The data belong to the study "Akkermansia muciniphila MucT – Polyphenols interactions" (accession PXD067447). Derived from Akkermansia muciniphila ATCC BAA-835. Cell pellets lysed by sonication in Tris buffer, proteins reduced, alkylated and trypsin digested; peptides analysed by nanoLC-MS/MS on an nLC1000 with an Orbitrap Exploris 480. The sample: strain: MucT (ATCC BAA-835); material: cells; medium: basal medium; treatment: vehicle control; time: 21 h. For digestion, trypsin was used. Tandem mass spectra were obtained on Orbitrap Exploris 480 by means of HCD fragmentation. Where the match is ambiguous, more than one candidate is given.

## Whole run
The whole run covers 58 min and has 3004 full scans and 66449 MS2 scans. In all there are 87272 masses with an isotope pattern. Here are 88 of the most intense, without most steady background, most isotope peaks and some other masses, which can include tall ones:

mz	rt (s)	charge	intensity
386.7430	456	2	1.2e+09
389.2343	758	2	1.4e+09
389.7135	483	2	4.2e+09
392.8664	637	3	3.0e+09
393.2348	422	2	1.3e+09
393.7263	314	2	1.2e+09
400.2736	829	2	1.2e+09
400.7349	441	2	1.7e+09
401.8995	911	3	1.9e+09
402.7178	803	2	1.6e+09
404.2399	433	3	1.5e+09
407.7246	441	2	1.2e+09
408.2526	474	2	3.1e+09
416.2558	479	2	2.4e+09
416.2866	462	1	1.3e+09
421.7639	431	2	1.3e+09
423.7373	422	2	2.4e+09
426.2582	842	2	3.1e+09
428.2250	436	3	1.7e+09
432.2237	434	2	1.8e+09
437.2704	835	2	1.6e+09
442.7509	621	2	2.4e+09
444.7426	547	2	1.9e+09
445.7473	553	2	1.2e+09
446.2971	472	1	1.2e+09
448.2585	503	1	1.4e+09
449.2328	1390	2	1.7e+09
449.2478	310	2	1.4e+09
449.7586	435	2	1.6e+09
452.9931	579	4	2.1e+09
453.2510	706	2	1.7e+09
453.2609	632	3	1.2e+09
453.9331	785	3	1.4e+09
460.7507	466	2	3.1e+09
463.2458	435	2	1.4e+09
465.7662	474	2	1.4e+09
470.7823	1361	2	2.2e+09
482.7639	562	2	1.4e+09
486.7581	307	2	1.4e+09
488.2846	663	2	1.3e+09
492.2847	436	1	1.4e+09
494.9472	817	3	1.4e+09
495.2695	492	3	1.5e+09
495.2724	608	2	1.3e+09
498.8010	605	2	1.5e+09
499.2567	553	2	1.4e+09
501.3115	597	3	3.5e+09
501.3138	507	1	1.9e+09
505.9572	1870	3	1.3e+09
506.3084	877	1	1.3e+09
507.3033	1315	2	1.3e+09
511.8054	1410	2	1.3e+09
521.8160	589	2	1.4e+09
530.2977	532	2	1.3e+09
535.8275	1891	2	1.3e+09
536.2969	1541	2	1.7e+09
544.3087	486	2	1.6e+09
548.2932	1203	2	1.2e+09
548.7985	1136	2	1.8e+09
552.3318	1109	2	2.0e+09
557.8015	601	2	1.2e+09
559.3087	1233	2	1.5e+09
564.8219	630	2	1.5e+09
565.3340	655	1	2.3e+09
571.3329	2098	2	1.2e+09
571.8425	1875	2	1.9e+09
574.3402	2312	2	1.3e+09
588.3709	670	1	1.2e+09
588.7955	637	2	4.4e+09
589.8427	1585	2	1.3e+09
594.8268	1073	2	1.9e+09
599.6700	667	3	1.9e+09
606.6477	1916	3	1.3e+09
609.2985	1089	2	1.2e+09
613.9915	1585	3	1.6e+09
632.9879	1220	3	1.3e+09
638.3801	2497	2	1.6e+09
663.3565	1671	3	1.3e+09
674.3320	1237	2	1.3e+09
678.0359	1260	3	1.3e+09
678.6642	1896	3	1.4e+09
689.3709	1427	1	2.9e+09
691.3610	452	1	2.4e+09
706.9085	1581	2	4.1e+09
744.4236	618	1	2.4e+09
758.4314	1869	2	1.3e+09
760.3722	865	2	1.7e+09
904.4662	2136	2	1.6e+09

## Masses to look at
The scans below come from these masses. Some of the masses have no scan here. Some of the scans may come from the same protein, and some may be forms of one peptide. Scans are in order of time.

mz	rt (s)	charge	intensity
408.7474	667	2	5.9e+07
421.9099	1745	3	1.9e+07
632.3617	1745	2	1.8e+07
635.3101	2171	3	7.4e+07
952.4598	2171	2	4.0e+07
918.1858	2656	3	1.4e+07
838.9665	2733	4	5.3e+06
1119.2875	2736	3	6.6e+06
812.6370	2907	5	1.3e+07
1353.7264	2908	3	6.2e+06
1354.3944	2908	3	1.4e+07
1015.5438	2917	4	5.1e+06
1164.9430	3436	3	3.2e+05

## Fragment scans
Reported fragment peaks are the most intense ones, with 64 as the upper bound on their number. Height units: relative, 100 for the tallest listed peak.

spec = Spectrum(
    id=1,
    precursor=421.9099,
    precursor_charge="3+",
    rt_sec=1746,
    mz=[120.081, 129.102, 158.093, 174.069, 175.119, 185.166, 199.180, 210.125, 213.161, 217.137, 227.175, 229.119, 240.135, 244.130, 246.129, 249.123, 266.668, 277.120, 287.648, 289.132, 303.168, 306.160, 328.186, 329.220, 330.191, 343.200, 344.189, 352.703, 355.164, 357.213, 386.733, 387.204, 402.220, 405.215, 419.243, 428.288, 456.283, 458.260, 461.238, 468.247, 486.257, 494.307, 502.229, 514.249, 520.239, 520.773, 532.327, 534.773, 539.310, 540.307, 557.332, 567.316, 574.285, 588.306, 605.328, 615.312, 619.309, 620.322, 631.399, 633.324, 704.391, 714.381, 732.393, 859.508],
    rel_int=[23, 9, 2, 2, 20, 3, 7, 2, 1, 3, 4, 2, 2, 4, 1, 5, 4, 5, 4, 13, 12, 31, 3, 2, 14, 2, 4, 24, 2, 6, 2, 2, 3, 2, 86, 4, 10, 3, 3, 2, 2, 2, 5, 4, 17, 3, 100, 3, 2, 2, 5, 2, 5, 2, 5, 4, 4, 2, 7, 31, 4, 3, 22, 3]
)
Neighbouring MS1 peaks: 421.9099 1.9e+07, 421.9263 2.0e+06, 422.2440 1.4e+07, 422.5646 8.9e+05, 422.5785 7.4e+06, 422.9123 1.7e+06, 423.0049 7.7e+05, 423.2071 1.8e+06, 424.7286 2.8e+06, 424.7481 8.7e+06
Ions assigned: 120.081 is immonium F | 158.093 is y1-NH3 | 175.119 is y1 | 185.166 is int LV-CO | 199.180 is int II-CO | 210.125 is y3^2+ | 213.161 is int LV | 227.175 is int II | 229.119 is int DL | 244.130 is int KD | 249.123 is a2 | 266.668 is y4^2+ | 277.120 is b2 | 289.132 is y2-NH3 | 306.160 is y2 | 328.186 is int DLV | 357.213 is int KDL | 387.204 is b3-H2O | 402.220 is y3-NH3 | 405.215 is b3 | 419.243 is y3 | 456.283 is int KDLV | 486.257 is int EKDL | 494.307 is y8^2+ | 502.229 is b4-H2O | 520.239 is b4 | 532.327 is y4 | 605.328 is a5 | 615.312 is b5-H2O | 631.399 is y5 | 633.324 is b5 | 714.381 is b6-H2O | 732.393 is b6 | 859.508 is y7
Peptide call: FEKDLVIIMR
Probability correct: 99%
Competing matches: none close

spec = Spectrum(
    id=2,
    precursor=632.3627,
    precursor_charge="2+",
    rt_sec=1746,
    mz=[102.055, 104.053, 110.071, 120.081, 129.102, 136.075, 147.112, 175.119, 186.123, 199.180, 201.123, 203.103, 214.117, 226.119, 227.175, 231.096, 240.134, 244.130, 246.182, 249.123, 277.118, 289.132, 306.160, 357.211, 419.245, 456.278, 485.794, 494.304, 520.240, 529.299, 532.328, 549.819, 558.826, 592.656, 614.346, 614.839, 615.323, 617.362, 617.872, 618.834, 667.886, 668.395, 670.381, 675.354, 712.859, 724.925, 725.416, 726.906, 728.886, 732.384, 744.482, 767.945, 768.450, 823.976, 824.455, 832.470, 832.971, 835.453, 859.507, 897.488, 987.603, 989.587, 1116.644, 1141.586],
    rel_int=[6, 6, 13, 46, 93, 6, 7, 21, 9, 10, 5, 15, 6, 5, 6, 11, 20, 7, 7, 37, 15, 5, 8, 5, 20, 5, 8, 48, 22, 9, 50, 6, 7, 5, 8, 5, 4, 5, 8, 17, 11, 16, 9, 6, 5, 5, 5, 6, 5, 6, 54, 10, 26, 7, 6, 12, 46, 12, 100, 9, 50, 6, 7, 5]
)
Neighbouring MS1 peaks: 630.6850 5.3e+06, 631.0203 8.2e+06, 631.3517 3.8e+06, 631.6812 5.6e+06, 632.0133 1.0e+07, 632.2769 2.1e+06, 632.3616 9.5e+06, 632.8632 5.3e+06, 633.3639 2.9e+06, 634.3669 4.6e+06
Same neutral mass as scan 1, at another charge and at about the same time. The peaks in common include that scan's b2, b4, y1, y2, y3, y4, y7 and y8^2+.
Ions assigned: 102.055 is immonium E | 104.053 is immonium M | 120.081 is immonium F | 175.119 is y1 | 199.180 is int II-CO | 227.175 is int II | 244.130 is int KD | 249.123 is a2 | 277.118 is b2 | 289.132 is y2-NH3 | 306.160 is y2 | 357.211 is int KDL | 419.245 is y3 | 456.278 is int KDLV | 485.794 is y8-NH3^2+ | 494.304 is y8^2+ | 520.240 is b4 | 532.328 is y4 | 549.819 is y9-H2O^2+ | 558.826 is y9^2+ | 744.482 is y6 | 859.507 is y7 | 987.603 is y8 | 1116.644 is y9
Peptide call: FEKDLVIIMR
Probability correct: 99%
Competing matches: none close

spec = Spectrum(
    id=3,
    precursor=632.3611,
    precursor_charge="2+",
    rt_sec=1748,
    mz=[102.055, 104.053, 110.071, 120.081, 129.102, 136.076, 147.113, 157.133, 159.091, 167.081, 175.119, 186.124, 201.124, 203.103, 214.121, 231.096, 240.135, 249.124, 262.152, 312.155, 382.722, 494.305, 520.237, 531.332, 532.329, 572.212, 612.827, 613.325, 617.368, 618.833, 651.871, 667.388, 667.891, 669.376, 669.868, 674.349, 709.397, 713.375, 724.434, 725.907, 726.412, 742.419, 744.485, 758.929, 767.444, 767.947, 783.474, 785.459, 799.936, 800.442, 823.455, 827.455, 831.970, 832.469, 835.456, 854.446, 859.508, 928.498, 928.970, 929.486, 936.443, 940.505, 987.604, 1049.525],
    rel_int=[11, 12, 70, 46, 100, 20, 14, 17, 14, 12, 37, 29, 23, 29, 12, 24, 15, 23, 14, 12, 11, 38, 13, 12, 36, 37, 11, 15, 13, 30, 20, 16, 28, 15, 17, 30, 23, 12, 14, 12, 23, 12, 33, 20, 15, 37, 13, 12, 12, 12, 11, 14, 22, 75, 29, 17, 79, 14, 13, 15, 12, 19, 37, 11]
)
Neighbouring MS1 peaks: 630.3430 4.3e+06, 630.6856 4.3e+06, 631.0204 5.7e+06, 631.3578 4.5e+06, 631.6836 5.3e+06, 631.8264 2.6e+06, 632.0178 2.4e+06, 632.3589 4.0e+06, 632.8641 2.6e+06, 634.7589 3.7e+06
The same neutral mass as scan 1, at another charge and at about the same time. Shared peaks include that scan's b4, y1, y4, y7 and y8^2+.
Ions assigned: 102.055 is immonium E | 104.053 is immonium M | 120.081 is immonium F | 175.119 is y1 | 249.124 is a2 | 494.305 is y8^2+ | 520.237 is b4 | 532.329 is y4 | 744.485 is y6 | 859.508 is y7 | 987.604 is y8
Peptide call: FEKDLVIIMR
Probability correct: 99%
Competing matches: none close

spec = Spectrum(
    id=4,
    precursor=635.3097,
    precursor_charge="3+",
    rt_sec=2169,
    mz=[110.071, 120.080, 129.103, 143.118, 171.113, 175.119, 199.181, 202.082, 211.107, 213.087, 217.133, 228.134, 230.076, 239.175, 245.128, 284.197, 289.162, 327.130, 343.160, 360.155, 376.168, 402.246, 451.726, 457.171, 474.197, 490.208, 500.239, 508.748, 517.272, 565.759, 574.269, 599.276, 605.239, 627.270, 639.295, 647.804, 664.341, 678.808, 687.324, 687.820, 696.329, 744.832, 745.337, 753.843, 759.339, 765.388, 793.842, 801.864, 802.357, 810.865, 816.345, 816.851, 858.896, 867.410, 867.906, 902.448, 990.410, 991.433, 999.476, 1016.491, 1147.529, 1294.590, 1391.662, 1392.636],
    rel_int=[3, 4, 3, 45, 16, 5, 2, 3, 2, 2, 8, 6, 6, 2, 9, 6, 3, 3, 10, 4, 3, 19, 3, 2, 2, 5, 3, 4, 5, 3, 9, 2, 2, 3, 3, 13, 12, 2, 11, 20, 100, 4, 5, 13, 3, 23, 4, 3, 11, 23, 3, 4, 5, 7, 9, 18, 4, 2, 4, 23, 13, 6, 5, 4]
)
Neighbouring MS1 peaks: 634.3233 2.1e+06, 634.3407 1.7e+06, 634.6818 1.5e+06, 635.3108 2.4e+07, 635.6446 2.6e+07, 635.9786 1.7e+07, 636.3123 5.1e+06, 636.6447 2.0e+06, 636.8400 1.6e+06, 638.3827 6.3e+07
Ions assigned: 110.071 is immonium H | 120.080 is immonium F | 143.118 is a2 | 171.113 is b2 | 175.119 is y1 | 202.082 is int ND-CO | 213.087 is int DP | 217.133 is int PF-CO | 228.134 is int IN | 230.076 is int ND | 245.128 is int PF | 284.197 is b3 | 289.162 is y2 | 327.130 is int NDP | 343.160 is int IND | 360.155 is int DPF | 376.168 is int PFM | 402.246 is y3 | 451.726 is y7^2+ | 474.197 is int NDPF | 490.208 is int PFMN | 508.748 is y8^2+ | 517.272 is y4 | 565.759 is y9-NH3^2+ | 574.269 is y9^2+ | 627.270 is int PFMNH | 639.295 is y10-NH3^2+ | 647.804 is y10^2+ | 664.341 is y5 | 687.324 is y11-H2O^2+ | 687.820 is y11-NH3^2+ | 696.329 is y11^2+ | 744.832 is y12-H2O^2+ | 745.337 is y12-H2O^2+ iso1 | 753.843 is y12^2+ | 765.388 is y6 | 801.864 is y13-H2O^2+ | 802.357 is y13-NH3^2+ | 810.865 is y13^2+ | 858.896 is y14-NH3^2+ | 867.410 is y14^2+ | 867.906 is y14^2+ iso1 | 902.448 is y7 | 1016.491 is y8 | 1147.529 is y9 | 1294.590 is y10 | 1391.662 is y11
Peptide call: GLINDPFMNHTFDINR
Probability correct: 99%
Competing matches: none close

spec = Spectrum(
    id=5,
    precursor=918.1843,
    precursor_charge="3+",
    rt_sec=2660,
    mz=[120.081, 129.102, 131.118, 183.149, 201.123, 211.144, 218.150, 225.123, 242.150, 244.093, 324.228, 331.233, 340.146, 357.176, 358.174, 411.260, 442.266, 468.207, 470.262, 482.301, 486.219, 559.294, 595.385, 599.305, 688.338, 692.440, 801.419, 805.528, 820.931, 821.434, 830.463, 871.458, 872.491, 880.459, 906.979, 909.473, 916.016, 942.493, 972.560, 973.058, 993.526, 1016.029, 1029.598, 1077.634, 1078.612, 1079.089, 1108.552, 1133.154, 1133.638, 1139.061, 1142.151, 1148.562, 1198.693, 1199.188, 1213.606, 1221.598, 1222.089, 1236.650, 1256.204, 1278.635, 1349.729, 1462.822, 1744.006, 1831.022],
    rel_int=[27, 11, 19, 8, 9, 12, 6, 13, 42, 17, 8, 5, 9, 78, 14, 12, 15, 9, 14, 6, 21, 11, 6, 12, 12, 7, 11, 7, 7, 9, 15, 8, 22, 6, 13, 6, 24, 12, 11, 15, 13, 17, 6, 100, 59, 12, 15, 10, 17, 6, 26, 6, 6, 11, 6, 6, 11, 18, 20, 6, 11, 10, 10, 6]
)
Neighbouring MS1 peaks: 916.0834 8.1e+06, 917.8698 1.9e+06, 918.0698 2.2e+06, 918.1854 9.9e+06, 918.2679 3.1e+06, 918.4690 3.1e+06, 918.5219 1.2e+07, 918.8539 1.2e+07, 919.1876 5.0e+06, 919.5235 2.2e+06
Ions assigned: 129.102 is y1-H2O | 183.149 is int PL-CO | 201.123 is y2-NH3 | 211.144 is int PL | 218.150 is y2 | 225.123 is b2-NH3 | 242.150 is b2 | 244.093 is int QD | 324.228 is int PLI | 331.233 is y3 | 340.146 is b3-NH3 | 357.176 is b3 | 411.260 is int PLIS | 442.266 is y4-H2O | 470.262 is b4 | 486.219 is int QDIE | 599.305 is b5 | 830.463 is y8 | 872.491 is y16^2+ | 916.016 is y17^2+ | 972.560 is y18^2+ | 973.058 is y18^2+ iso1 | 993.526 is y9 | 1077.634 is y20^2+ | 1108.552 is y10 | 1133.154 is y21-H2O^2+ | 1133.638 is y21-NH3^2+ | 1142.151 is y21^2+ | 1198.693 is y22^2+ | 1199.188 is y22^2+ iso1 | 1236.650 is y11 | 1256.204 is y23^2+ | 1349.729 is y12 | 1462.822 is y13 | 1744.006 is y16 | 1831.022 is y17
Peptide call: IQDIEPLISPAILIKDYPATTEIAK
Probability correct: 99%
Competing matches: none close

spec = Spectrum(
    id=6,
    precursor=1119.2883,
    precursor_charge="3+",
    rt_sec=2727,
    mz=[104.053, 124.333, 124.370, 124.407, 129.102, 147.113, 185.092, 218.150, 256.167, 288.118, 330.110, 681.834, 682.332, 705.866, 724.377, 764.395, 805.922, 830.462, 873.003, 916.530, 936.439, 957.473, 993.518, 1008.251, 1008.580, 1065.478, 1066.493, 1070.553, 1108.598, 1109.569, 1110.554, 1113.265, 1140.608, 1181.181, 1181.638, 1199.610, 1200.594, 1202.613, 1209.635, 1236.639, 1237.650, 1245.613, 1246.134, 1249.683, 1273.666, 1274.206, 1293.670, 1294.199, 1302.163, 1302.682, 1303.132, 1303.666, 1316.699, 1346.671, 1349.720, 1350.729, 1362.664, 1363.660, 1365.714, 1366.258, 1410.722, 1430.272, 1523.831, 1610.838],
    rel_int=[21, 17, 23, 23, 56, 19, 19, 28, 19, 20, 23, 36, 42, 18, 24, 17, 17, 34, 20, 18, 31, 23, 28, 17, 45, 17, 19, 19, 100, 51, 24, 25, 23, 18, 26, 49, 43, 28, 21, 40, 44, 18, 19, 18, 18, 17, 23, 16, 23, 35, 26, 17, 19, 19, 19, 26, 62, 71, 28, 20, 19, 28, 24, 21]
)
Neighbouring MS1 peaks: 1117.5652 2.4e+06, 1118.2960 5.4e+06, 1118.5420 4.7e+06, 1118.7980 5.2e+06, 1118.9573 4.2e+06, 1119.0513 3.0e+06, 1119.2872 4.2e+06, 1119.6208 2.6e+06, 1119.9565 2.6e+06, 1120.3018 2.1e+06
Ions assigned: 129.102 is y1-H2O | 147.113 is y1 | 218.150 is y2 | 830.462 is y8 | 957.473 is b8 | 993.518 is y9 | 1070.553 is b9 | 1199.610 is b10 | 1236.639 is y11 | 1237.650 is y11 iso1 | 1349.720 is y12 | 1350.729 is y12 iso1
Peptide call: TDDIRIQDIEPLISPAILIKDYPATTEIAK at M+3
Probability correct: 90%
Competing matches: none close

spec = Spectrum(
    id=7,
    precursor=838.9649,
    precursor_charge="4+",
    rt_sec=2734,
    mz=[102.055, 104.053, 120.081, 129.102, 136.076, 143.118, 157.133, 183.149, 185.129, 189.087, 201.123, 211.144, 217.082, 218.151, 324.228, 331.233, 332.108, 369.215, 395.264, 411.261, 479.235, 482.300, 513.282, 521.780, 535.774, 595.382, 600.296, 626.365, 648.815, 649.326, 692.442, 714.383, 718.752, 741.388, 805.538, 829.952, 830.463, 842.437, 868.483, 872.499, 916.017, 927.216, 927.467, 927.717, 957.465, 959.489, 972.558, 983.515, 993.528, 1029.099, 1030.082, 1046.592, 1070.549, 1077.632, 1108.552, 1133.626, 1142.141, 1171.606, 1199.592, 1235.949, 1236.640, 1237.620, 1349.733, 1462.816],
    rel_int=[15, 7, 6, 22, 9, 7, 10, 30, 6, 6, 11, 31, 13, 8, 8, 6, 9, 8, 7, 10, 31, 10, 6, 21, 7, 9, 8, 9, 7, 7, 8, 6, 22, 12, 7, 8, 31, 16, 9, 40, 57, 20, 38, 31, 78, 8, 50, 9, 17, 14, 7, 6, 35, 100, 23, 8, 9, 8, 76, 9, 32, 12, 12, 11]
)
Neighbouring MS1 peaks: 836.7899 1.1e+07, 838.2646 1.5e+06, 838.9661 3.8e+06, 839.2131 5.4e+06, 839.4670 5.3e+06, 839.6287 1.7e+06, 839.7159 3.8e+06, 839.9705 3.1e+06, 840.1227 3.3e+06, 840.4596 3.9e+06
Relative to scan 5, this peptide measures about 600.30 Da heavier. Recurring here: scan 5's y11, y12, y13, y16^2+, y17^2+, y18^2+, y20^2+ and y21^2+. Moved by the same mass: that scan's b2 to 842.437 (b7 here), b3 to 957.465 (b8 here), b4 to 1070.549 (b9 here), b5 to 1199.592 (b10 here).
Ions assigned: 102.055 is immonium E | 129.102 is y1-H2O | 136.076 is immonium Y | 157.133 is int AI-CO | 183.149 is int PL-CO | 185.129 is int AI | 189.087 is a2 | 201.123 is y2-NH3 | 211.144 is int PL | 217.082 is b2 | 218.151 is y2 | 324.228 is int PLI | 331.233 is y3 | 332.108 is b3 | 369.215 is int ISPA | 395.264 is int PAIL | 411.261 is int PLIS | 479.235 is b8^2+ | 535.774 is b9^2+ | 600.296 is b10^2+ | 714.383 is b6 | 718.752 is y20^3+ | 830.463 is y8 | 842.437 is b7 | 872.499 is y16^2+ | 916.017 is y17^2+ | 957.465 is b8 | 972.558 is y18^2+ | 993.528 is y9 | 1029.099 is y19^2+ | 1070.549 is b9 | 1077.632 is y20^2+ | 1108.552 is y10 | 1133.626 is y21-NH3^2+ | 1142.141 is y21^2+ | 1199.592 is b10 | 1236.640 is y11 | 1349.733 is y12 | 1462.816 is y13
Peptide call: TDDIRIQDIEPLISPAILIKDYPATTEIAK
Probability correct: 99%
Competing matches: none close

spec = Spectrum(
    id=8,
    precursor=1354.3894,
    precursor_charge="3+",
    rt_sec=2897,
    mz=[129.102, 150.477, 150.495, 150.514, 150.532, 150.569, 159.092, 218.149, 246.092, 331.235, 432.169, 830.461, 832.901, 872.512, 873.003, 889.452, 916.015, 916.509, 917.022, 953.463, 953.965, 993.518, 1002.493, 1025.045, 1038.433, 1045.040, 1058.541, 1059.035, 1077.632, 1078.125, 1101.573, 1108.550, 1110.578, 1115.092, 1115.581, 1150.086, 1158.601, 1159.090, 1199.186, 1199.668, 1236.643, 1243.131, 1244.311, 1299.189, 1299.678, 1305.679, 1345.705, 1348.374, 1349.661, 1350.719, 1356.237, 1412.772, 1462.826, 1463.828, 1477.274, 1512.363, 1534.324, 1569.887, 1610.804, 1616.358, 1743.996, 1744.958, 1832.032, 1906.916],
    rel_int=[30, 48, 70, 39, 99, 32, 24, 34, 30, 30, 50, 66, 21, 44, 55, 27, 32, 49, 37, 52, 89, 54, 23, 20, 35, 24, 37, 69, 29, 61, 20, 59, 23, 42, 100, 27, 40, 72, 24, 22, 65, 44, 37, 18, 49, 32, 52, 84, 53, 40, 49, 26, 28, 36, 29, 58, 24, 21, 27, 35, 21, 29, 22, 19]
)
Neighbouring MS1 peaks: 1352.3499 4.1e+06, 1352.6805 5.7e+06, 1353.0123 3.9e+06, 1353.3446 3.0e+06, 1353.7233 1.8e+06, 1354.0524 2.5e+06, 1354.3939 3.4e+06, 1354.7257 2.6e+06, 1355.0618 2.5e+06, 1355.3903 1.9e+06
Relative to scan 5, the neutral mass is about 1308.62 Da heavier. Shared peaks include scan 5's y3, y8, y9, y10, y11, y13, y16 and y17^2+.
Ions assigned: 129.102 is y1-H2O | 159.092 is immonium W | 218.149 is y2 | 246.092 is b2 | 331.235 is y3 | 432.169 is b3 | 830.461 is y8 | 872.512 is y16^2+ | 916.015 is y17^2+ | 916.509 is y17^2+ iso1 | 993.518 is y9 | 1038.433 is b8 | 1108.550 is y10 | 1236.643 is y11 | 1348.374 is p-H2O^3+ | 1462.826 is y13 | 1463.828 is y13 iso1 | 1477.274 is b25^2+ | 1512.363 is y27^2+ | 1569.887 is y28^2+ | 1616.358 is b27^2+ | 1743.996 is y16
Peptide call: MNWFKTDDVRIQDIEP(+15.99)LISPAILIKDYPATTEIAK
Probability correct: 65%
Competing matches: M(+15.99)NWFKTDDVRIQDIEPLISPAILIKDYPATTEIAK (25%)

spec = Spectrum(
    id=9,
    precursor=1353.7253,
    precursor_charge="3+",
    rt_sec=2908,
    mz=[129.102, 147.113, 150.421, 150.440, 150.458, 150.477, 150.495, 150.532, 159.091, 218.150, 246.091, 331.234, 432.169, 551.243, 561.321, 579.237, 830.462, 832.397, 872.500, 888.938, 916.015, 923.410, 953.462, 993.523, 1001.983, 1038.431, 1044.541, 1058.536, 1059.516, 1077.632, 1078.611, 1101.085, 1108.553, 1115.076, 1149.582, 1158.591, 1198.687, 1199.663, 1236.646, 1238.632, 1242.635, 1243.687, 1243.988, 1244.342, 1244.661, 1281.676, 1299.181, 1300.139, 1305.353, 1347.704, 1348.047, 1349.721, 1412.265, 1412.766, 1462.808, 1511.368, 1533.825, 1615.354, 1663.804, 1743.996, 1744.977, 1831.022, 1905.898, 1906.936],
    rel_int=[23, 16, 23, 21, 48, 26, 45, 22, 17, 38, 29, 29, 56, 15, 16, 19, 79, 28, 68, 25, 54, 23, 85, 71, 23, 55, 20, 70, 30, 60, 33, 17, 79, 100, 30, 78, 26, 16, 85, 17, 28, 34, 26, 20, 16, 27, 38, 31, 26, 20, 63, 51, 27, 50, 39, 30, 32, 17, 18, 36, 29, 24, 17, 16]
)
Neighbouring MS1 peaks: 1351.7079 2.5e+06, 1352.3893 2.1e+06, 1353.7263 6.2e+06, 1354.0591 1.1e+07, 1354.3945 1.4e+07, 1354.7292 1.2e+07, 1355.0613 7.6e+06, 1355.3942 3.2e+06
Relative to scan 7, the neutral mass is about 706.32 Da heavier. The peaks in common include that scan's y9, y10, y11, y12, y13, y16^2+, y17^2+ and y20^2+. Shifted by that mass, divided by the ion's charge: that scan's b2 to 923.410 (b7 here), b3 to 1038.431 (b8 here), b8 to 1663.804 (b13 here), b8^2+ to 832.397 (b13^2+ here), b9^2+ to 888.938 (b14^2+ here).
Ions assigned: 129.102 is y1-H2O | 147.113 is y1 | 159.091 is immonium W | 218.150 is y2 | 246.091 is b2 | 331.234 is y3 | 432.169 is b3 | 551.243 is a4 | 561.321 is y5 | 579.237 is b4 | 830.462 is y8 | 832.397 is b13^2+ | 872.500 is y16^2+ | 888.938 is b14^2+ | 916.015 is y17^2+ | 923.410 is b7 | 953.462 is b15^2+ | 993.523 is y9 | 1001.983 is b16^2+ | 1038.431 is b8 | 1058.536 is b17^2+ | 1077.632 is y20^2+ | 1108.553 is y10 | 1115.076 is b18^2+ | 1149.582 is b19-H2O^2+ | 1158.591 is b19^2+ | 1198.687 is y22^2+ | 1236.646 is y11 | 1242.635 is b21^2+ | 1299.181 is b22^2+ | 1347.704 is p-H2O^3+ | 1348.047 is p-NH3^3+ | 1349.721 is y12 | 1412.265 is b24^2+ | 1412.766 is b24^2+ iso1 | 1462.808 is y13 | 1511.368 is y27^2+ | 1533.825 is b26^2+ | 1615.354 is b27^2+ | 1663.804 is b13 | 1743.996 is y16 | 1831.022 is y17 | 1905.898 is b15
Peptide call: MNWFKTDDIRIQDIEPLISPAILIKDYPATTEIAK
Probability correct: 99%
Competing matches: none close

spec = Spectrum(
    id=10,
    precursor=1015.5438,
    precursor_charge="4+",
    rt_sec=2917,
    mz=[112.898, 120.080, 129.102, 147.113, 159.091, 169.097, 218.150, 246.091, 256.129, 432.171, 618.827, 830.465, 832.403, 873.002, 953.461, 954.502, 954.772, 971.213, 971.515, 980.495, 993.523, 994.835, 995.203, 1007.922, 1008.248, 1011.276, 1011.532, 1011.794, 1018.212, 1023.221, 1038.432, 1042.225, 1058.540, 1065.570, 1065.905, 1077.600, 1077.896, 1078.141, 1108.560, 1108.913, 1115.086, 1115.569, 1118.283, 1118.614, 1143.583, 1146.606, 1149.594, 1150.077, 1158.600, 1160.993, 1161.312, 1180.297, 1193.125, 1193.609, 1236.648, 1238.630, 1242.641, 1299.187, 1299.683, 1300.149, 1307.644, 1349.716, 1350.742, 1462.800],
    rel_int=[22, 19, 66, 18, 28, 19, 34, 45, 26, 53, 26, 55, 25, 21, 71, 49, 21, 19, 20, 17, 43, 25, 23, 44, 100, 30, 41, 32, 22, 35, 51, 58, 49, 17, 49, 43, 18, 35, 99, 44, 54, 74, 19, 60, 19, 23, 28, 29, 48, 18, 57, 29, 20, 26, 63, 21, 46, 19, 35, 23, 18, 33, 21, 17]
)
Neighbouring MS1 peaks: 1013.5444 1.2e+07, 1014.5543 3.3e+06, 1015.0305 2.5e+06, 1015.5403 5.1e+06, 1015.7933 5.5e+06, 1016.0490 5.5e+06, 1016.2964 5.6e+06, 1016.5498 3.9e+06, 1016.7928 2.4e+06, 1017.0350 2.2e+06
The same neutral mass as scan 9, in a different charge state and at about the same time. Shared peaks include scan 9's y1, y2, y8, y9, y10, y11, y12 and y13.
Ions assigned: 120.080 is immonium F | 129.102 is y1-H2O | 147.113 is y1 | 159.091 is immonium W | 169.097 is int PA | 218.150 is y2 | 246.091 is b2 | 256.129 is int SPA | 432.171 is b3 | 618.827 is y11^2+ | 830.465 is y8 | 832.403 is b13^2+ | 953.461 is b15^2+ | 993.523 is y9 | 1007.922 is y27^3+ | 1008.248 is y27^3+ iso1 | 1011.276 is p-NH3^4+ | 1011.532 is p-NH3^4+ iso1 | 1038.432 is b8 | 1058.540 is b17^2+ | 1108.560 is y10 | 1115.086 is b18^2+ | 1118.283 is y30^3+ | 1118.614 is y30^3+ iso1 | 1149.594 is b19-H2O^2+ | 1150.077 is b19-NH3^2+ | 1158.600 is b19^2+ | 1160.993 is y31^3+ | 1236.648 is y11 | 1242.641 is b21^2+ | 1299.187 is b22^2+ | 1299.683 is b22^2+ iso1 | 1307.644 is b10 | 1349.716 is y12 | 1462.800 is y13
Peptide call: MNWFKTDDIRIQDIEPLISPAILIKDYPATTEIAK
Probability correct: 99%
Competing matches: none close

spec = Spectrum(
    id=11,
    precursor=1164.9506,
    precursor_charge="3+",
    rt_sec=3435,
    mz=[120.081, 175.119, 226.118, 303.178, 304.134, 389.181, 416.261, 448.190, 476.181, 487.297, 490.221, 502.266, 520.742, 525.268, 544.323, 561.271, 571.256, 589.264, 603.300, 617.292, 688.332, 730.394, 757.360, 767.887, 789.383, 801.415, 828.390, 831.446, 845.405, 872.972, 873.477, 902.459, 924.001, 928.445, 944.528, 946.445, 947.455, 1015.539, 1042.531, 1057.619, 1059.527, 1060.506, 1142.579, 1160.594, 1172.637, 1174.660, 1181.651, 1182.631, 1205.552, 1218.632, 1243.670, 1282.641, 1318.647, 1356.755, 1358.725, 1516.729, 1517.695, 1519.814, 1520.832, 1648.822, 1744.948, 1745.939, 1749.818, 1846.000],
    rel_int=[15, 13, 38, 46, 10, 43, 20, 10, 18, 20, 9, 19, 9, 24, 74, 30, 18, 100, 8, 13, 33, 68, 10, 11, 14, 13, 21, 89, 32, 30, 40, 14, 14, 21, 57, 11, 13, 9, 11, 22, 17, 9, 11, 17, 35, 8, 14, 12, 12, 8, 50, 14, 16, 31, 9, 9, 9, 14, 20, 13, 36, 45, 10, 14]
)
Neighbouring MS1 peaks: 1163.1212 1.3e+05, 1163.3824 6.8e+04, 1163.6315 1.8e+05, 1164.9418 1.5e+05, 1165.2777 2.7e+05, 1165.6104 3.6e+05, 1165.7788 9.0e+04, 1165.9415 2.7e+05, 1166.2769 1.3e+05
Ions assigned: 120.081 is immonium F | 175.119 is y1 | 226.118 is int PQ | 303.178 is y3 | 389.181 is int PQY | 416.261 is y4 | 487.297 is y5 | 502.266 is int PQYI | 544.323 is y6 | 617.292 is int PAATEF | 688.332 is int PQYIAD | 730.394 is y7 | 831.446 is y8 | 872.972 is y16^2+ | 873.477 is y16^2+ iso1 | 944.528 is y9 | 1057.619 is y10 | 1172.637 is y11 | 1243.670 is y12 | 1356.755 is y13 | 1519.814 is y14 | 1744.948 is y16 | 1745.939 is y16 iso1 | 1846.000 is y17
Peptide call: LGDMGIPAATEFLDTITPQYIADLITWGAIGAR at M+2
Probability correct: 90%
Competing matches: none close

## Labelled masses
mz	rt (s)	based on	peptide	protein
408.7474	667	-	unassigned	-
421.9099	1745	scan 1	FEKDLVIIMR	Phospho-2-dehydro-3-deoxyheptonate aldolase (B2UQ45)
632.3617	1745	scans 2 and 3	FEKDLVIIMR	Phospho-2-dehydro-3-deoxyheptonate aldolase (B2UQ45)
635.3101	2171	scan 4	GLINDPFMNHTFDINR	Phospho-2-dehydro-3-deoxyheptonate aldolase (B2UQ45)
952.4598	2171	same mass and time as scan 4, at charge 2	GLINDPFMNHTFDINR	Phospho-2-dehydro-3-deoxyheptonate aldolase (B2UQ45)
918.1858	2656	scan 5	IQDIEPLISPAILIKDYPATTEIAK	Phospho-2-dehydro-3-deoxyheptonate aldolase (B2UQ45)
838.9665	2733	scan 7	TDDIRIQDIEPLISPAILIKDYPATTEIAK	Phospho-2-dehydro-3-deoxyheptonate aldolase (B2UQ45)
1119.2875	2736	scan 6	TDDIRIQDIEPLISPAILIKDYPATTEIAK at M+3	Phospho-2-dehydro-3-deoxyheptonate aldolase (B2UQ45)
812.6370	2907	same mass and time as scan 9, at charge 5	MNWFKTDDIRIQDIEPLISPAILIKDYPATTEIAK	Phospho-2-dehydro-3-deoxyheptonate aldolase (B2UQ45)
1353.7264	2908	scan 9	MNWFKTDDIRIQDIEPLISPAILIKDYPATTEIAK	Phospho-2-dehydro-3-deoxyheptonate aldolase (B2UQ45)
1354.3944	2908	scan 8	MNWFKTDDVRIQDIEP(+15.99)LISPAILIKDYPATTEIAK (site uncertain)	a variant or close relative of Phospho-2-dehydro-3-deoxyheptonate aldolase (B2UQ45)
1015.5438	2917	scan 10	MNWFKTDDIRIQDIEPLISPAILIKDYPATTEIAK	Phospho-2-dehydro-3-deoxyheptonate aldolase (B2UQ45)
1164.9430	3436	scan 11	LGDMGIPAATEFLDTITPQYIADLITWGAIGAR at M+2	a variant or close relative of Phospho-2-dehydro-3-deoxyheptonate aldolase (B2UQ45)

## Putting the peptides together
- Scans 1, 2, 3, 4, 5, 6, 7, 8, 9, 10 and 11: 7 peptides of Phospho-2-dehydro-3-deoxyheptonate aldolase (Amuc_0744, B2UQ45) or of its close relatives.